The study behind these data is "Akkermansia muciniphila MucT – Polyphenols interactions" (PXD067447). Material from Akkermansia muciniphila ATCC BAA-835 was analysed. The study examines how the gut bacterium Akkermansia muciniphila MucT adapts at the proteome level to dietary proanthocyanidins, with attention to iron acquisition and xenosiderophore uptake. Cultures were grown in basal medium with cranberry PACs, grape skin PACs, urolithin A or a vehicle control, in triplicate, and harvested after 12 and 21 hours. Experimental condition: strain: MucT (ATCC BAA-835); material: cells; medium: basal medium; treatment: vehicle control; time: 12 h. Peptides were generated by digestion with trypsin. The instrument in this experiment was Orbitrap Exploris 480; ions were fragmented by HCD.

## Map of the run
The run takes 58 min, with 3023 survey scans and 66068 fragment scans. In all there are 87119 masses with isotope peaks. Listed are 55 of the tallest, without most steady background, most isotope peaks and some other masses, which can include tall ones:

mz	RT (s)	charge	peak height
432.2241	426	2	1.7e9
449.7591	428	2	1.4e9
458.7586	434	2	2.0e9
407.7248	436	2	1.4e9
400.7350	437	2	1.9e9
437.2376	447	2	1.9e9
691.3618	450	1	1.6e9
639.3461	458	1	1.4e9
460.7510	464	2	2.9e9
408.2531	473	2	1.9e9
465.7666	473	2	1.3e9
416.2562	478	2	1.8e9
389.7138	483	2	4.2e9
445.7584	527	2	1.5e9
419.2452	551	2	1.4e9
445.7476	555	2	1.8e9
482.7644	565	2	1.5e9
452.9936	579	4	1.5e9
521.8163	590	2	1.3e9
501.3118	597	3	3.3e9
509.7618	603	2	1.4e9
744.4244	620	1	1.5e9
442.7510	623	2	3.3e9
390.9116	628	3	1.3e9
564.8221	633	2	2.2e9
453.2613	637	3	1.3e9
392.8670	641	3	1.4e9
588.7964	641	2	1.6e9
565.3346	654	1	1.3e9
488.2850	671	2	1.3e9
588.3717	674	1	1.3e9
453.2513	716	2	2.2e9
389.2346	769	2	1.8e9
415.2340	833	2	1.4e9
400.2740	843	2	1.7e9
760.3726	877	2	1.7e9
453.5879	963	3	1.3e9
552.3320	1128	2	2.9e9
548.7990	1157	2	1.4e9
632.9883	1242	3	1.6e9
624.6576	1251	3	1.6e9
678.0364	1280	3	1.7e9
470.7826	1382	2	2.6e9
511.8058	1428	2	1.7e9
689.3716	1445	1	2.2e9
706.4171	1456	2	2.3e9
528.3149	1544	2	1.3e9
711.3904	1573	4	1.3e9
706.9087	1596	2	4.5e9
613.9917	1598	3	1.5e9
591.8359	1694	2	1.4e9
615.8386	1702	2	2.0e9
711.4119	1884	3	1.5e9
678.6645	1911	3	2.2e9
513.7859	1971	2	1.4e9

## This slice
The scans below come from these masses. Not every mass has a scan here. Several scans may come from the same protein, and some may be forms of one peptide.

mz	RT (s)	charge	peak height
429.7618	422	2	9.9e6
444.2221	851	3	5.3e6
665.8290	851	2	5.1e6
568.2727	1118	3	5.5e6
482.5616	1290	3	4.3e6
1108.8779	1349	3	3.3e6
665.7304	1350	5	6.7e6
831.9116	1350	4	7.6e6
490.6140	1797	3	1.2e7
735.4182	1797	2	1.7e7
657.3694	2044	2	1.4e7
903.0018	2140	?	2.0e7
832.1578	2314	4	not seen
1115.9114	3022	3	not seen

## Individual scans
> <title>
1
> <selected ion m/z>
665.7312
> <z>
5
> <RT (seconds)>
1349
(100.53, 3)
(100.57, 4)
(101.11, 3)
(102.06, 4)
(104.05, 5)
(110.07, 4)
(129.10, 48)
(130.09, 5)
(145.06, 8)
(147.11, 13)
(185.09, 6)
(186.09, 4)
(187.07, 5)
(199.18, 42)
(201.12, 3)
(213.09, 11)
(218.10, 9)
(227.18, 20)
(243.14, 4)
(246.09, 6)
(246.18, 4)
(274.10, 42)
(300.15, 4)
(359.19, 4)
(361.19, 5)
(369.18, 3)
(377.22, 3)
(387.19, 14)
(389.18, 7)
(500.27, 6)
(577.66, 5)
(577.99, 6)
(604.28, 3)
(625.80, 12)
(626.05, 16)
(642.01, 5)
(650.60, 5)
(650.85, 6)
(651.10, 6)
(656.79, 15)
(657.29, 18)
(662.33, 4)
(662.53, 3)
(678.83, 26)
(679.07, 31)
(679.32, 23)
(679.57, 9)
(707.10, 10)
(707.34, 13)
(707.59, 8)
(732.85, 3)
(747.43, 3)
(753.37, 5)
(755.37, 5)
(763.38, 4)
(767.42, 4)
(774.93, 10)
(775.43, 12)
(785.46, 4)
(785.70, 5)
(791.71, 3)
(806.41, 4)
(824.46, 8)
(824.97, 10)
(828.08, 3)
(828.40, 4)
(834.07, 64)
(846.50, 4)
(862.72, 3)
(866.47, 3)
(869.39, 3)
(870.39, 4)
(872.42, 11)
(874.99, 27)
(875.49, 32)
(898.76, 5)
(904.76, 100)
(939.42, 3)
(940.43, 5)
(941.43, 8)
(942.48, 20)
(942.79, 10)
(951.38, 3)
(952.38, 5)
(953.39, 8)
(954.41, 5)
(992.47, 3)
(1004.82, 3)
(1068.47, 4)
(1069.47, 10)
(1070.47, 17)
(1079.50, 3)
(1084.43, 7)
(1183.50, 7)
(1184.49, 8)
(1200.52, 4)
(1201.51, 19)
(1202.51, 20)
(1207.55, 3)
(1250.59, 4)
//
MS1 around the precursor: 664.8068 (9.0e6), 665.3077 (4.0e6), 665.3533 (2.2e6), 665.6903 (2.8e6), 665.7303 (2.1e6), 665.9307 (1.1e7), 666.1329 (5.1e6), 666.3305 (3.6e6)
Best candidate: ILSGELPDPDAVRPAEAEKEGASGESGTEREK, strong, 90%
From: ABC transporter related (Amuc_0963, B2UQR0)
Explained peaks: 904.76 (y26(3+)), 834.07 (y24(3+)), 129.10 (y1-H2O), 199.18 (a2), 274.10 (internal SGE), 227.18 (b2), 387.19 (internal EKE), 147.11 (y1), 872.42 (y25(3+)), 500.27 (b5), 130.09 (y1-NH3), 662.33 (p-NH3(5+)), 1250.59 (y24(2+)), 763.38 (y22(3+)), 102.06 (Imm-E), 806.41 (y7), 300.15 (internal GEL), 1079.50 (y10), 604.28 (y12(2+)), 369.18 (internal PAEA), 1207.55 (y12), 662.53 (p-NH3(5+) isotope), 732.85 (y14(2+)), 992.47 (y9), 101.11 (Imm-K)
Likely co-fragmented peptide: KMEADFNDMVK [z=2] - 246.18 (y2), 377.22 (y3), 389.18 (b3), 939.42 (y8), 951.38 (b8), 1068.47 (y9)

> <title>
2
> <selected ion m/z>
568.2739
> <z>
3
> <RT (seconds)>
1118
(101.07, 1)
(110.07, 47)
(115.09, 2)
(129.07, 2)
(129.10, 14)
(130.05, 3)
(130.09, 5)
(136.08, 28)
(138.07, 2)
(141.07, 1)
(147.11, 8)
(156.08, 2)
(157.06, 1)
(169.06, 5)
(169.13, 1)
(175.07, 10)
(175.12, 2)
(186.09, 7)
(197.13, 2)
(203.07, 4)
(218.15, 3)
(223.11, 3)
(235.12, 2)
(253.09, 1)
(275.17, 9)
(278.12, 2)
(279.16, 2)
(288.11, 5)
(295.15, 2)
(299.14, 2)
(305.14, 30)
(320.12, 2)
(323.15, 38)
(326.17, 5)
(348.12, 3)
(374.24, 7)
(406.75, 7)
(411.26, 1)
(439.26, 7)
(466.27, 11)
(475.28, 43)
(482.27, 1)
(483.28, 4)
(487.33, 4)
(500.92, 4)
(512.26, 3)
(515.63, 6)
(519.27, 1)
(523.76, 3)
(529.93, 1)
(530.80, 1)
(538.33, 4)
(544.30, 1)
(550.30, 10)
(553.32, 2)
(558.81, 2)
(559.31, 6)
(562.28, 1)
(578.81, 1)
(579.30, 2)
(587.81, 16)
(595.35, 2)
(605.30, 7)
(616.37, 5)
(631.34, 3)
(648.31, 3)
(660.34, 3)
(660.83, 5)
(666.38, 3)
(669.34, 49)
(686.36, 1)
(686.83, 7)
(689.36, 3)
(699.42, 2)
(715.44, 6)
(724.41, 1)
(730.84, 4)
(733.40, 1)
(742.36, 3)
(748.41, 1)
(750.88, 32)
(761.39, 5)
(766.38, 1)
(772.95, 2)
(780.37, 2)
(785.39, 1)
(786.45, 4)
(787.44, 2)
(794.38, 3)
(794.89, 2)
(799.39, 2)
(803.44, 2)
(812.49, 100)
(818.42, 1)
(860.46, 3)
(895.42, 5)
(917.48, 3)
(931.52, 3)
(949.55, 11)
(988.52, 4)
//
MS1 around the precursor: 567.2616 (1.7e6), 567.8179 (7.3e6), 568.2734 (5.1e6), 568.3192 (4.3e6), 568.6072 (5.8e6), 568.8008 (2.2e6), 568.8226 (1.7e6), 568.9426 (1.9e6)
Best candidate: DSYYSRLEQEREK, very strong, 99%
From: ABC transporter related (Amuc_0963, B2UQR0)
Explained peaks: 669.34 (y10(2+)), 750.88 (y11(2+)), 136.08 (Imm-Y), 587.81 (y9(2+)), 129.10 (y1-H2O), 175.07 (a2), 147.11 (y1), 660.83 (y10-NH3(2+)), 130.09 (y1-NH3), 203.07 (b2), 500.92 (y11(3+)), 742.36 (y11-NH3(2+)), 348.12 (b3-H2O), 689.36 (y5), 660.34 (y10-H2O(2+)), 579.30 (y9-NH3(2+)), 785.39 (y12-H2O(2+)), 544.30 (y8(2+)), 529.93 (y12(3+)), 101.07 (Imm-Q), 578.81 (y9-H2O(2+))

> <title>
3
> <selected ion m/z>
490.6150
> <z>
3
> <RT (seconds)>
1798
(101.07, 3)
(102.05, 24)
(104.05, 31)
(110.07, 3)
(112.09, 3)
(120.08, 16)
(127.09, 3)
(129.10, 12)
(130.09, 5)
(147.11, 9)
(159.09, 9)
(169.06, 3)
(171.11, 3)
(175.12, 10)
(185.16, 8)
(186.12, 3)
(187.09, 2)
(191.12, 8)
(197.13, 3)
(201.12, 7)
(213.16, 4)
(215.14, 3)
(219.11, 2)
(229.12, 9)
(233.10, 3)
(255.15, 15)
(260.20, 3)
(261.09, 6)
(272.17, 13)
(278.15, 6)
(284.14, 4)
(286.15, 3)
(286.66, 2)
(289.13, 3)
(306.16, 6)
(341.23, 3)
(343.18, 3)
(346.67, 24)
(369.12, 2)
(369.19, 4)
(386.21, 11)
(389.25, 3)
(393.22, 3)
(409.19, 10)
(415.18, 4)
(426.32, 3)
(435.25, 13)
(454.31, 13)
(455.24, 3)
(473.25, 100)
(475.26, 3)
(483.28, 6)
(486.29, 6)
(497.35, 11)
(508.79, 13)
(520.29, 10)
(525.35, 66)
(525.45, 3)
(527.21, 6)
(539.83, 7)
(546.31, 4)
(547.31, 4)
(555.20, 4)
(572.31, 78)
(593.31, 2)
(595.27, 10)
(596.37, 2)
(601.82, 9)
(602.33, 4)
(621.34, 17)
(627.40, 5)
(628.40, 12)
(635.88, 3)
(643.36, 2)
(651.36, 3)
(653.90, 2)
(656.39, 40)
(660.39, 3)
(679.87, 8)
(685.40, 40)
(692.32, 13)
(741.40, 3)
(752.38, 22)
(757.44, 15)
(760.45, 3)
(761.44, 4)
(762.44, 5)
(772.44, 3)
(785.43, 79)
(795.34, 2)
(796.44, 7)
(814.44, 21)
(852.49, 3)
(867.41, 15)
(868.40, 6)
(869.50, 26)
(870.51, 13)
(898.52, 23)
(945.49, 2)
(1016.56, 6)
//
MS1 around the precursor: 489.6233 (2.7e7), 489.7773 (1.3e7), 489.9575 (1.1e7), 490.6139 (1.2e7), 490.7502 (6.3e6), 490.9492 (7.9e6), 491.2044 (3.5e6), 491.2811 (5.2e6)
Best candidate: RLALAMELVSNPR, very strong, 99%
From: ABC transporter related (Amuc_0963, B2UQR0)
Explained peaks: 473.25 (y4), 785.43 (b7), 572.31 (y5), 525.35 (b5), 685.40 (y6), 656.39 (b6), 104.05 (Imm-M), 102.05 (Imm-E), 898.52 (b8), 814.44 (y7), 255.15 (y2-NH3), 757.44 (a7), 272.17 (y2), 454.31 (b4), 628.40 (a6), 497.35 (a5), 386.21 (y3), 175.12 (y1), 185.16 (internal LV-CO), 796.44 (y7-H2O), 261.09 (internal ME), 369.19 (y3-NH3), 213.16 (internal LV), 426.32 (a4), 233.10 (internal ME-CO), 112.09 (Imm-R-NH3), 341.23 (b3), 127.09 (b2-NH3(2+)), 393.22 (b7(2+)), 286.66 (y5(2+))
Likely co-fragmented peptide: LDMTMLTR [z=2] - 229.12 (b2), 389.25 (y3), 520.29 (y4), 621.34 (y5), 752.38 (y6), 867.41 (y7)

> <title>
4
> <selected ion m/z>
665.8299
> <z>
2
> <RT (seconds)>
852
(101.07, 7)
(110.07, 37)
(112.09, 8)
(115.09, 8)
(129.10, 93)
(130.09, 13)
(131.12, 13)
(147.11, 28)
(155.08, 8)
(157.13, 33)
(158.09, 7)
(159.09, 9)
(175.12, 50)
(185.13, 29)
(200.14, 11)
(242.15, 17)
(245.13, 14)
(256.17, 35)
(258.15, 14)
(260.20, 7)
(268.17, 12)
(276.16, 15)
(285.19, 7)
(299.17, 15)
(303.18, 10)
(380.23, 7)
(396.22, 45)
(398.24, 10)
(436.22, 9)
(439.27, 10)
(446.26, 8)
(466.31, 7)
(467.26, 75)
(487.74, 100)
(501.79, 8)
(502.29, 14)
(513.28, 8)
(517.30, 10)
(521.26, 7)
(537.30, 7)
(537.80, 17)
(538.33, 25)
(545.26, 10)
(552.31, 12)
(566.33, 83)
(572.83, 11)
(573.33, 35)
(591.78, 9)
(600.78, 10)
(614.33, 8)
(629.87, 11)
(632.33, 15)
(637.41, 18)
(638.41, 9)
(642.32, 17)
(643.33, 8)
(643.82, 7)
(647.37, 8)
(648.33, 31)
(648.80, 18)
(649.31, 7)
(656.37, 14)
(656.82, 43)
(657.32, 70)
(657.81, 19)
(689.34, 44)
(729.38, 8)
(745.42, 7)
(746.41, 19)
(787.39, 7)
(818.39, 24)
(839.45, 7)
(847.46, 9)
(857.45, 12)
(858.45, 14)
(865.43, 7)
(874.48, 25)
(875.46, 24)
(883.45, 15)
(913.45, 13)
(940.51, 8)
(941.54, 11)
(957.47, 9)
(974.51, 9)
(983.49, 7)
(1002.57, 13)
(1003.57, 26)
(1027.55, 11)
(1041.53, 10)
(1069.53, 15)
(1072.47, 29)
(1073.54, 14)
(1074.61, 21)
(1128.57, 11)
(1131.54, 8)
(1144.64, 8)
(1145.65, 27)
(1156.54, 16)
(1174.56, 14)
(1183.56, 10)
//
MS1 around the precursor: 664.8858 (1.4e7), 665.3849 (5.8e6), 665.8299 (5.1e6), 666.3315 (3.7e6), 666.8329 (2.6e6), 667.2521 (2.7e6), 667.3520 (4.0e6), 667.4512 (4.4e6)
Best candidate: LQDREGPSWSR, very strong, 99%
From: ABC transporter related (Amuc_0963, B2UQR0)
Explained peaks: 487.74 (y8(2+)), 657.32 (p-NH3(2+)), 175.12 (y1), 689.34 (y6), 656.82 (p-H2O(2+)), 1072.47 (y9-NH3), 818.39 (y7), 242.15 (b2), 642.32 (b5), 1156.54 (b10), 1069.53 (b9), 632.33 (y5), 245.13 (y2-NH3), 545.26 (y9(2+)), 600.78 (y10-NH3(2+)), 957.47 (y8-NH3), 159.09 (Imm-W), 513.28 (b4), 614.33 (a5), 112.09 (Imm-R-NH3), 158.09 (y1-NH3), 101.07 (Imm-Q), 865.43 (b8-H2O)

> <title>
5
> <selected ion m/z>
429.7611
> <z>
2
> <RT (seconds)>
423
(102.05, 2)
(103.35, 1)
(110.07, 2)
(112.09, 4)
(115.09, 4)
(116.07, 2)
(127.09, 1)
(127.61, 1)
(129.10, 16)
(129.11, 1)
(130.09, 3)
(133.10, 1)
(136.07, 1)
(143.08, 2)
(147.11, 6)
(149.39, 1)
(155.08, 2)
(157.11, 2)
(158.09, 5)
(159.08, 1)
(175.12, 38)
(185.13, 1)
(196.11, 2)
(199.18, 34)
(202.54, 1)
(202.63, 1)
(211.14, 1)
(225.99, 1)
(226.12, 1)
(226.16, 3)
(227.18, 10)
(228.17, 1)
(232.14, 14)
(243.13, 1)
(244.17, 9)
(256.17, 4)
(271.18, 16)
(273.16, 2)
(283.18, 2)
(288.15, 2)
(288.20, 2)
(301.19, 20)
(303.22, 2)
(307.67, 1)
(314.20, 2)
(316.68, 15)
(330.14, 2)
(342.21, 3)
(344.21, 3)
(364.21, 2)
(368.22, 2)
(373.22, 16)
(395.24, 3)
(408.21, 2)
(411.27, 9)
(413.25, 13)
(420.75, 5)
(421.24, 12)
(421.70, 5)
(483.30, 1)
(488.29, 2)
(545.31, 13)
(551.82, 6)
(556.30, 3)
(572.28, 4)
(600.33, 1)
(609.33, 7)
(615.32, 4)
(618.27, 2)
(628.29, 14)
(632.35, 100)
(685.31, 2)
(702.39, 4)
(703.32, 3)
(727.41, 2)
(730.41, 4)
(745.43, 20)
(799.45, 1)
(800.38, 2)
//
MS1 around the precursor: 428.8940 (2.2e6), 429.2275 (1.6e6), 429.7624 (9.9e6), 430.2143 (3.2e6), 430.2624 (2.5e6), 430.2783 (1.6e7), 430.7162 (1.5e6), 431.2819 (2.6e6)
Best candidate: ILSGGQKR, very strong, 99%
From: ABC transporter related (Amuc_0963, B2UQR0)
Explained peaks: 632.35 (y6), 175.12 (y1), 199.18 (a2), 745.43 (y7), 373.22 (y7(2+)), 316.68 (y6(2+)), 545.31 (y5), 421.24 (p-NH3(2+)), 227.18 (b2), 158.09 (y1-NH3), 420.75 (p-H2O(2+)), 615.32 (y6-NH3), 112.09 (Imm-R-NH3), 556.30 (b6), 314.20 (b3), 157.11 (y1-H2O), 273.16 (y5(2+)), 303.22 (y2), 727.41 (y7-H2O), 488.29 (y4), 364.21 (y7-H2O(2+)), 330.14 (internal SGGQ), 129.11 (Imm-R), 307.67 (y6-H2O(2+))

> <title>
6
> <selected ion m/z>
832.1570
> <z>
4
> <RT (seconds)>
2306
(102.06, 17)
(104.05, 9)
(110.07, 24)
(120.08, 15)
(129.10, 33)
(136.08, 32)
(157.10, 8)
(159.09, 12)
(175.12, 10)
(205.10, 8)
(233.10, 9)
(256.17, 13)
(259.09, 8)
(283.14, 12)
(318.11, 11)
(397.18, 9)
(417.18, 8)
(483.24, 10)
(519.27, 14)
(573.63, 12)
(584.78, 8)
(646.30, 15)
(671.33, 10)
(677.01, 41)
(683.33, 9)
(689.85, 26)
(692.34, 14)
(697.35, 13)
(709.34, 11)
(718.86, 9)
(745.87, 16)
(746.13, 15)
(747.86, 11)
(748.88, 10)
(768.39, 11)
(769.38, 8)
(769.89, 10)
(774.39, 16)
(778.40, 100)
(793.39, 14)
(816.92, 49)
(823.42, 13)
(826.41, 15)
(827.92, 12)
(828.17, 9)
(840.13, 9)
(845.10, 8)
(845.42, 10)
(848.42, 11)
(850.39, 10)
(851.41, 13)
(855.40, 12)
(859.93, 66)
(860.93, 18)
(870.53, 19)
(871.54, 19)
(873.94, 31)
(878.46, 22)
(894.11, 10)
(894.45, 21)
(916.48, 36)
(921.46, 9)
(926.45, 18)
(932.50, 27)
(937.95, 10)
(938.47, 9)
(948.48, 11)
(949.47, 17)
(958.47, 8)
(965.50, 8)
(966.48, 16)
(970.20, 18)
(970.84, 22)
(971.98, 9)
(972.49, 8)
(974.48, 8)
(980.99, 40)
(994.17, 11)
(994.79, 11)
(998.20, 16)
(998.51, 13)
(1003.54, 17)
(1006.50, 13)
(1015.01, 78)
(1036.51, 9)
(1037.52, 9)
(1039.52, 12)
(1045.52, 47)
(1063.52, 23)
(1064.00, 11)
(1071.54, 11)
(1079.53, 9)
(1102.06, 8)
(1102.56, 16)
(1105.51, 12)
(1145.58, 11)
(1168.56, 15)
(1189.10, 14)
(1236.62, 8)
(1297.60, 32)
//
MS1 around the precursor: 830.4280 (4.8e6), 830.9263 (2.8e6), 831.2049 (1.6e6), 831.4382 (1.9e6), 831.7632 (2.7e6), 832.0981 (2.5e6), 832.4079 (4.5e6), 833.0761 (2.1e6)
Best candidate: TMLHYFGVSSLEEIYPKLQDREGPSWSR, strong, 90%
From: ABC transporter related (Amuc_0963, B2UQR0)
Explained peaks: 778.40 (y13(2+)), 859.93 (y14(2+)), 1045.52 (y17(2+)), 980.99 (y16(2+)), 916.48 (y15(2+)), 129.10 (internal GV-CO), 136.08 (Imm-Y), 110.07 (Imm-H), 894.45 (y23(3+) isotope), 949.47 (b8), 102.06 (Imm-E), 745.87 (y25(4+)), 1102.56 (y18(2+) isotope), 120.08 (Imm-F), 646.30 (b5), 519.27 (y13(3+)), 1189.10 (y20(2+)), 851.41 (y14-NH3(2+)), 998.51 (b17(2+)), 697.35 (y17(3+)), 573.63 (y14(3+)), 827.92 (p-NH3(4+)), 1105.51 (b10-H2O), 159.09 (Imm-W), 948.48 (y24(3+)), 994.17 (y25(3+)), 747.86 (b13(2+)), 1145.58 (y19(2+)), 483.24 (b4), 175.12 (y1), 671.33 (y6-H2O), 769.89 (y13-NH3(2+)), 894.11 (y23(3+)), 850.39 (b7), 828.17 (p-NH3(4+) isotope), 1037.52 (b9 isotope), 1036.51 (b9), 233.10 (b2), 971.98 (y16-H2O(2+)), 397.18 (b6(2+)), 104.05 (Imm-M), 683.33 (b12(2+)), 205.10 (a2), 972.49 (y16-NH3(2+)), 259.09 (internal EE), 974.48 (y8), 157.10 (internal GV), 1236.62 (b11), 845.10 (y22(3+)), 1102.06 (y18(2+))
Likely co-fragmented peptide: SGGDEGRPVALEEPGQNPVSAAFRQVAEQCAR [z=4] - 855.40 (b9), 1039.52 (b11), 1168.56 (b12), 1297.60 (b13)

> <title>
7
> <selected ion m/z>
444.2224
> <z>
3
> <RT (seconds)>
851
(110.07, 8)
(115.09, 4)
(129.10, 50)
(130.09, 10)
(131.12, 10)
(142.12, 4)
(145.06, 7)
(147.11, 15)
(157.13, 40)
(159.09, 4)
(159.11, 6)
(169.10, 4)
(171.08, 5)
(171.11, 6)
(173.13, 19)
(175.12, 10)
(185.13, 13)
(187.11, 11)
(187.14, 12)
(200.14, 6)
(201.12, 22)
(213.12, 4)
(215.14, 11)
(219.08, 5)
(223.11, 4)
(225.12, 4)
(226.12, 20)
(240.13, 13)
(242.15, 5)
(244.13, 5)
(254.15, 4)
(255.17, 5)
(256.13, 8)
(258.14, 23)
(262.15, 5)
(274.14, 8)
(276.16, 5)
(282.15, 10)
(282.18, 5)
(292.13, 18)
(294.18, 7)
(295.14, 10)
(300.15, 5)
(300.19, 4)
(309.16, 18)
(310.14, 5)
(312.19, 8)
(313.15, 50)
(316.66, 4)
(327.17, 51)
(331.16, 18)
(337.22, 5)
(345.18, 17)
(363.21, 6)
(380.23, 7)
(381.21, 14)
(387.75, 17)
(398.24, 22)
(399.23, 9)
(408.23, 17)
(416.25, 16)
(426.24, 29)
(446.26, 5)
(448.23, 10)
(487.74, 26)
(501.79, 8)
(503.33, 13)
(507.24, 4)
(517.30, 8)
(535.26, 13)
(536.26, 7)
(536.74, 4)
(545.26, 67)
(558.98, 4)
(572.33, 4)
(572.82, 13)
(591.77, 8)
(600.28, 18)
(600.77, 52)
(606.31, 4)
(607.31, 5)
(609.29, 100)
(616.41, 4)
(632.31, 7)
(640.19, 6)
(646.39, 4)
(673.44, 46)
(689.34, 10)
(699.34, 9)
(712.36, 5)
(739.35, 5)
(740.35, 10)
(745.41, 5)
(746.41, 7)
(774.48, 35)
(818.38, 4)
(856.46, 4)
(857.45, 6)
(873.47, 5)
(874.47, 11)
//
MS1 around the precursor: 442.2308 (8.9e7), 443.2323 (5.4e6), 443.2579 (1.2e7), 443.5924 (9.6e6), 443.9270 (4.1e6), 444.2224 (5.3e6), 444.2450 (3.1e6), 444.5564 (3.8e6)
The same neutral mass as scan 4, at another charge and at about the same time. Shared peaks include scan 4's b2, y1, y5, y6, y7, y8(2+) and y9(2+).
Best candidate: LQDREGPSWSR, very strong, 99%
From: ABC transporter related (Amuc_0963, B2UQR0)
Explained peaks: 609.29 (y10(2+)), 545.26 (y9(2+)), 600.77 (y10-NH3(2+)), 313.15 (b5-NH3(2+)), 487.74 (y8(2+)), 600.28 (y10-H2O(2+)), 345.18 (y6(2+)), 535.26 (y4), 175.12 (y1), 448.23 (y3), 689.34 (y6), 699.34 (b6), 632.31 (y5), 536.26 (y9-H2O(2+)), 242.15 (b2), 262.15 (y2), 159.09 (Imm-W), 536.74 (y9-NH3(2+)), 818.38 (y7), 225.12 (b2-NH3), 316.66 (y5(2+))
Likely co-fragmented peptide: ALAAKQEVAGIEK [z=3] - 147.11 (y1), 185.13 (b2), 276.16 (y2), 446.26 (y4), 517.30 (y5), 745.41 (y7), 873.47 (y8)

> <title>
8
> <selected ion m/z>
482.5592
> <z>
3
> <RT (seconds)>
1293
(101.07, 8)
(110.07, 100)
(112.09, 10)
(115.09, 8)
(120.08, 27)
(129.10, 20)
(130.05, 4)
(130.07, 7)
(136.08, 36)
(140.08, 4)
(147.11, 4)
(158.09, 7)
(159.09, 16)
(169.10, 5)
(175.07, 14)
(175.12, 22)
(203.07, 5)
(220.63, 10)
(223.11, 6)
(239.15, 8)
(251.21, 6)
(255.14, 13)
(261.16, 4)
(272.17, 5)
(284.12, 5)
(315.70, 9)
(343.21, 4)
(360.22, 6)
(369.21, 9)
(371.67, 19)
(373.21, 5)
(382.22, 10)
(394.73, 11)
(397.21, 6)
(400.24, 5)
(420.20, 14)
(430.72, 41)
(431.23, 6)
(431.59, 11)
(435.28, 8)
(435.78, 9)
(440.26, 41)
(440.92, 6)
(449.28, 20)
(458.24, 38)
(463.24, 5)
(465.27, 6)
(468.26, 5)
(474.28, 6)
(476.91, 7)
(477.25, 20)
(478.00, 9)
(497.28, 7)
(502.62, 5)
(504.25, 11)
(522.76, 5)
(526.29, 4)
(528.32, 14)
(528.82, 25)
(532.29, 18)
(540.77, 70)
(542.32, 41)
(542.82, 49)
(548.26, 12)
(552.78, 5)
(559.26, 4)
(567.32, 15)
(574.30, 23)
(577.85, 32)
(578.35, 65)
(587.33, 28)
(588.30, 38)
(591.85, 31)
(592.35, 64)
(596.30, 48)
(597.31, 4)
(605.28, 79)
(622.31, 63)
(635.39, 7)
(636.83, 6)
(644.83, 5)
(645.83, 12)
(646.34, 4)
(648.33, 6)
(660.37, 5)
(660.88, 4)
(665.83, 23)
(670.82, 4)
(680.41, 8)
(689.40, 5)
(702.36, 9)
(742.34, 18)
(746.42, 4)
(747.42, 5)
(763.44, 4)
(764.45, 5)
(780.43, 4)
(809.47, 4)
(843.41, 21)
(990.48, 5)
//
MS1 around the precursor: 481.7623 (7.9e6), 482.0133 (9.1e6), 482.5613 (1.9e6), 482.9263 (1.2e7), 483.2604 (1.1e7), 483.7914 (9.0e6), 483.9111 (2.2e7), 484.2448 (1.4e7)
Best candidate: DSYYSRLEQER, weak, 40%
From: ABC transporter related (Amuc_0963, B2UQR0), if the peptide is right
Explained peaks: 540.77 (y8(2+)), 622.31 (y9(2+)), 136.08 (Imm-Y), 665.83 (y10(2+)), 175.12 (y1), 175.07 (a2), 112.09 (Imm-R-NH3), 101.07 (Imm-Q), 158.09 (y1-NH3), 203.07 (b2)
Likely co-fragmented peptide: LRPEALQFKVGGK [z=3] - 147.11 (y1), 261.16 (y3), 360.22 (y4), 567.32 (b5), 680.41 (b6), 763.44 (y7)

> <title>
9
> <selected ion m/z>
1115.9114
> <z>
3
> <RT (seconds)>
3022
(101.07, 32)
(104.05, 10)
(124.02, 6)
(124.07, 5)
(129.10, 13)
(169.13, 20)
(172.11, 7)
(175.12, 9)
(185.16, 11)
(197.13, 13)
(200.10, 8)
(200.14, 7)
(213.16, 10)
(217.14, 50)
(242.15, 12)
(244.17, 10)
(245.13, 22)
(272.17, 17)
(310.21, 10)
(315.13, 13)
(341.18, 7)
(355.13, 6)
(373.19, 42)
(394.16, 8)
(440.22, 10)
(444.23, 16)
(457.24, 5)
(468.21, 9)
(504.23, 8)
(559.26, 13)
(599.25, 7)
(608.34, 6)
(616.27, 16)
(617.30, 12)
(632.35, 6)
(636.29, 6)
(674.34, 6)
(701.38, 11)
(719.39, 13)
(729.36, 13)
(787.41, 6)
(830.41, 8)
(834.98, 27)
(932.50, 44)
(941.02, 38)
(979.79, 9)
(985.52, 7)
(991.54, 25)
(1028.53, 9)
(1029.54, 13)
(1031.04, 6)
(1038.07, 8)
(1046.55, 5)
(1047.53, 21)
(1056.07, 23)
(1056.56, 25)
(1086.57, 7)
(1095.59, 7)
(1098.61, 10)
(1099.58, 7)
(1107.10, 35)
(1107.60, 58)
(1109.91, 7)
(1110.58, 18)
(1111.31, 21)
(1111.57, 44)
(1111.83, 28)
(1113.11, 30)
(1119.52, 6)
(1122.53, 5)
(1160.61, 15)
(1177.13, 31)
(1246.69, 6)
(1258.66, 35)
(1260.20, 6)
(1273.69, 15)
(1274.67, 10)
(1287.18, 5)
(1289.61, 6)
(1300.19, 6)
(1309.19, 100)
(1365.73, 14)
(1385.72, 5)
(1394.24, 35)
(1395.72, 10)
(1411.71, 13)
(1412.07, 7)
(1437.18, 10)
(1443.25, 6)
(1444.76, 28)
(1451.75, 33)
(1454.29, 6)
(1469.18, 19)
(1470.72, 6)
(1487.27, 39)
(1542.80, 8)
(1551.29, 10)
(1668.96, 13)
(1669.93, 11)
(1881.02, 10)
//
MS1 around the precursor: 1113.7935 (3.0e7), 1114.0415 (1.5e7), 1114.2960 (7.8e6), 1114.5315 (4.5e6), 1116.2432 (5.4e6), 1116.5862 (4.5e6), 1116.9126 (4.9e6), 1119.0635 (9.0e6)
Best candidate: MLQADGITYEIETPDGPLKLLDNVSFNVPR, very strong, 99%
From: ABC transporter related (Amuc_0963, B2UQR0)
Explained peaks: 1309.19 (y23(2+)), 217.14 (a2), 932.50 (y8), 373.19 (b3), 1487.27 (y27(2+)), 941.02 (y17(2+)), 1258.66 (y22(2+)), 1394.24 (y25(2+)), 1451.75 (y26(2+)), 101.07 (Imm-Q), 1177.13 (y21(2+)), 834.98 (y15(2+)), 991.54 (y18(2+)), 1056.07 (y19(2+)), 245.13 (b2), 1047.53 (y9), 169.13 (internal VP-CO), 272.17 (y2), 616.27 (b6), 444.23 (b4), 1273.69 (y11), 1160.61 (y10), 1365.73 (y24(2+)), 315.13 (internal QAD), 719.39 (y6), 559.26 (b5), 729.36 (b7), 1668.96 (y15), 197.13 (internal VP), 242.15 (internal LQ), 701.38 (y6-H2O), 104.05 (Imm-M), 1881.02 (y17), 1551.29 (y28(2+)), 175.12 (y1), 1542.80 (y28-NH3(2+)), 200.10 (internal QA), 394.16 (internal TYE), 830.41 (b8), 599.25 (b6-NH3), 1109.91 (p-H2O(3+)), 1443.25 (y26-NH3(2+)), 632.35 (y5), 1300.19 (y23-H2O(2+)), 1122.53 (b10), 1385.72 (y25-NH3(2+))

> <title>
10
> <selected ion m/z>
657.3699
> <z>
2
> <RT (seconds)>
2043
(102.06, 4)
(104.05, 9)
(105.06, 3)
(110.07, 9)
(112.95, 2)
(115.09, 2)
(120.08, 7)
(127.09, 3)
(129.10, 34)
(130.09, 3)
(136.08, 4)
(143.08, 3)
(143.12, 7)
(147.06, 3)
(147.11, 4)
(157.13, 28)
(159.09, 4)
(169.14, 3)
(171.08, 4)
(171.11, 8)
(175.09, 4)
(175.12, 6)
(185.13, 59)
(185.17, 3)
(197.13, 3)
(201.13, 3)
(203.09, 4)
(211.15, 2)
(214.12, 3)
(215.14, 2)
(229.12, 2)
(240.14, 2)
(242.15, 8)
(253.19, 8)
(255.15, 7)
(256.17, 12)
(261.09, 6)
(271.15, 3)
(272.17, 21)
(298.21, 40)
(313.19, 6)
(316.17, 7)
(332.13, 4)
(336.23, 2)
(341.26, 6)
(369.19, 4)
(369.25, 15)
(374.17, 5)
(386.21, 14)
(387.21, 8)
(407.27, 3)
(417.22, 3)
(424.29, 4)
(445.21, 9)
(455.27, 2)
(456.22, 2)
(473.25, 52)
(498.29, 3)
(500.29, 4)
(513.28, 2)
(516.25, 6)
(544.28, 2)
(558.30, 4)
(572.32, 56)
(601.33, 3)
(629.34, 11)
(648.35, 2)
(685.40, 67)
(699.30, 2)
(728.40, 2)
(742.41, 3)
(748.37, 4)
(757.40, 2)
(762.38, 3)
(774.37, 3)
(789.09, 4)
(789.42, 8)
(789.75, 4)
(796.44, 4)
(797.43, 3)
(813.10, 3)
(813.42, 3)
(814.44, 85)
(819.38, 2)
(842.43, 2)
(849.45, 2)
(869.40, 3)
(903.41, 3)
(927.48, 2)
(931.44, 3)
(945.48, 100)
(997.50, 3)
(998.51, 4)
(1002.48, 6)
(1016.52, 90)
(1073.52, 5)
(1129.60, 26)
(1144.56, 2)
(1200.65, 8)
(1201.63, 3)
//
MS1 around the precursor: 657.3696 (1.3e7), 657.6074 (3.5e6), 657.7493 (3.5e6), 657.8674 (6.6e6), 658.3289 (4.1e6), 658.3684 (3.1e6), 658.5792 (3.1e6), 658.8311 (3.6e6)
Compared with scan 3, the neutral mass is about 156.10 Da lighter. Recurring here: that scan's y1, y2, y3, y4, y5, y6 and y7. Shifted by that mass: scan 3's b3 to 185.13 (b2 here), b4 to 298.21 (b3 here), b5 to 369.25 (b4 here), b6 to 500.29 (b5 here), b7 to 629.34 (b6 here).
Best candidate: LALAMELVSNPR, very strong, 99%
From: ABC transporter related (Amuc_0963, B2UQR0)
Explained peaks: 945.48 (y8), 1016.52 (y9), 814.44 (y7), 685.40 (y6), 185.13 (b2), 572.32 (y5), 473.25 (y4), 298.21 (b3), 157.13 (a2), 1129.60 (y10), 272.17 (y2), 369.25 (b4), 386.21 (y3), 256.17 (internal ALA), 629.34 (b6), 104.05 (Imm-M), 445.21 (internal LAME), 387.21 (internal ALAM), 1200.65 (y11), 255.15 (y2-NH3), 316.17 (internal LAM), 341.26 (a4), 261.09 (internal ME), 175.12 (y1), 374.17 (internal MEL), 998.51 (y9-H2O), 332.13 (internal AME), 102.06 (Imm-E), 175.09 (internal AM-CO), 203.09 (internal AM), 500.29 (b5), 369.19 (y3-NH3), 742.41 (b7), 927.48 (y8-H2O), 456.22 (y4-NH3)

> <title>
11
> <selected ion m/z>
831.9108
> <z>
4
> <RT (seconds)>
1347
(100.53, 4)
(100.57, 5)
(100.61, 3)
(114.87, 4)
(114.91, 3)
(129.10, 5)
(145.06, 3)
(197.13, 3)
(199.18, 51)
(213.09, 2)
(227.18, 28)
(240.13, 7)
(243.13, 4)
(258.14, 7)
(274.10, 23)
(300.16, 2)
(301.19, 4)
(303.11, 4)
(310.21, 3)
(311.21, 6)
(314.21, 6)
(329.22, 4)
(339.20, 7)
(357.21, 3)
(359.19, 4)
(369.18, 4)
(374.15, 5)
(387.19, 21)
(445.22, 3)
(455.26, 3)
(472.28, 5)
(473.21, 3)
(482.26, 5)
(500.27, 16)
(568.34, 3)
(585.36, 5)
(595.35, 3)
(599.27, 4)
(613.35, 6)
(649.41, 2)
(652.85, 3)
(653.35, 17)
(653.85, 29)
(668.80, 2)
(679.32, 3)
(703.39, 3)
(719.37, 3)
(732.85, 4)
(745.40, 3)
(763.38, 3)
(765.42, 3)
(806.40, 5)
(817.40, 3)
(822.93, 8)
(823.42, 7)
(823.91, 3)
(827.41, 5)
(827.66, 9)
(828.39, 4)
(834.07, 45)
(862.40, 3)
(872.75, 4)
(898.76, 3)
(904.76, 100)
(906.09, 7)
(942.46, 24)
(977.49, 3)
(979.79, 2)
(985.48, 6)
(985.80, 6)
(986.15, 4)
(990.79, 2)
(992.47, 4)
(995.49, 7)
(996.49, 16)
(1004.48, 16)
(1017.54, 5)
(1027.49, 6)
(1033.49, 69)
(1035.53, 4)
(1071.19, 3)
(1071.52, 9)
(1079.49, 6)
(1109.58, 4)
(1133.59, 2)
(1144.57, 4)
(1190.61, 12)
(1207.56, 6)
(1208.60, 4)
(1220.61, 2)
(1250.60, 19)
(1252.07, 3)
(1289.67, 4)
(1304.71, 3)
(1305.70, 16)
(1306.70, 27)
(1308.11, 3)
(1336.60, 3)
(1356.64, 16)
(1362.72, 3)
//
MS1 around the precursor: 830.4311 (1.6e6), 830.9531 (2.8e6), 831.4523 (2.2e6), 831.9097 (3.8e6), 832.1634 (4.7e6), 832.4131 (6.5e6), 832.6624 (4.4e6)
The same neutral mass as scan 1, at another charge and at about the same time. Shared peaks include scan 1's y9, y10, y12, y14(2+), y22(3+), y24(2+), y24(3+) and y26(3+).
Best candidate: ILSGELPDPDAVRPAEAEKEGASGESGTEREK, very strong, 99%
From: ABC transporter related (Amuc_0963, B2UQR0)
Explained peaks: 904.76 (y26(3+)), 1033.49 (y30(3+)), 199.18 (a2), 834.07 (y24(3+)), 227.18 (b2), 942.46 (y27(3+)), 274.10 (internal SGE), 387.19 (internal EKE), 1250.60 (y24(2+)), 1356.64 (y26(2+)), 1004.48 (y29(3+)), 500.27 (b5), 1071.52 (y31(3+) isotope), 827.66 (p-NH3(4+)), 258.14 (y2-H2O), 613.35 (b6), 1079.49 (y10), 1207.56 (y12), 314.21 (b3), 985.48 (y28(3+)), 806.40 (y7), 472.28 (a5), 482.26 (b5-H2O), 129.10 (y1-H2O), 585.36 (a6), 827.41 (p-H2O(4+)), 1144.57 (y22(2+)), 369.18 (internal PAEA), 992.47 (y9), 732.85 (y14(2+)), 243.13 (internal EL), 1071.19 (y31(3+)), 145.06 (internal SG), 1308.11 (y25(2+)), 1336.60 (y13), 595.35 (b6-H2O), 719.37 (y6), 763.38 (y22(3+)), 213.09 (internal PD), 300.16 (internal GEL), 668.80 (y13(2+))

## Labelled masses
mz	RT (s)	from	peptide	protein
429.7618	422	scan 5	ILSGGQKR	ABC transporter related (B2UQR0)
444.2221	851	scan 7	LQDREGPSWSR	ABC transporter related (B2UQR0)
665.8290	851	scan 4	LQDREGPSWSR	ABC transporter related (B2UQR0)
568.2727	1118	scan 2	DSYYSRLEQEREK	ABC transporter related (B2UQR0)
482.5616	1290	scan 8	DSYYSRLEQER (only a guess)	ABC transporter related (B2UQR0), if the peptide is right
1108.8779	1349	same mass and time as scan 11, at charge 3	ILSGELPDPDAVRPAEAEKEGASGESGTEREK	ABC transporter related (B2UQR0)
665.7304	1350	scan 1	ILSGELPDPDAVRPAEAEKEGASGESGTEREK	ABC transporter related (B2UQR0)
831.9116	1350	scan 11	ILSGELPDPDAVRPAEAEKEGASGESGTEREK	ABC transporter related (B2UQR0)
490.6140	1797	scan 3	RLALAMELVSNPR	ABC transporter related (B2UQR0)
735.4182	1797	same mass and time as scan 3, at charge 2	RLALAMELVSNPR	ABC transporter related (B2UQR0)
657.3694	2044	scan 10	LALAMELVSNPR	ABC transporter related (B2UQR0)
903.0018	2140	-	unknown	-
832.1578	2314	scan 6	TMLHYFGVSSLEEIYPKLQDREGPSWSR	ABC transporter related (B2UQR0)
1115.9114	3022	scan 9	MLQADGITYEIETPDGPLKLLDNVSFNVPR	ABC transporter related (B2UQR0)

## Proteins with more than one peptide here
- Scans 1, 2, 3, 4, 5, 6, 7, 9, 10 and 11: 8 peptides of ABC transporter related (Amuc_0963, B2UQR0). These scans cover residues 1-30, 137-157, 223-250, 257-269 and 271-302 of its 590 residues. Scan 8 may belong here too.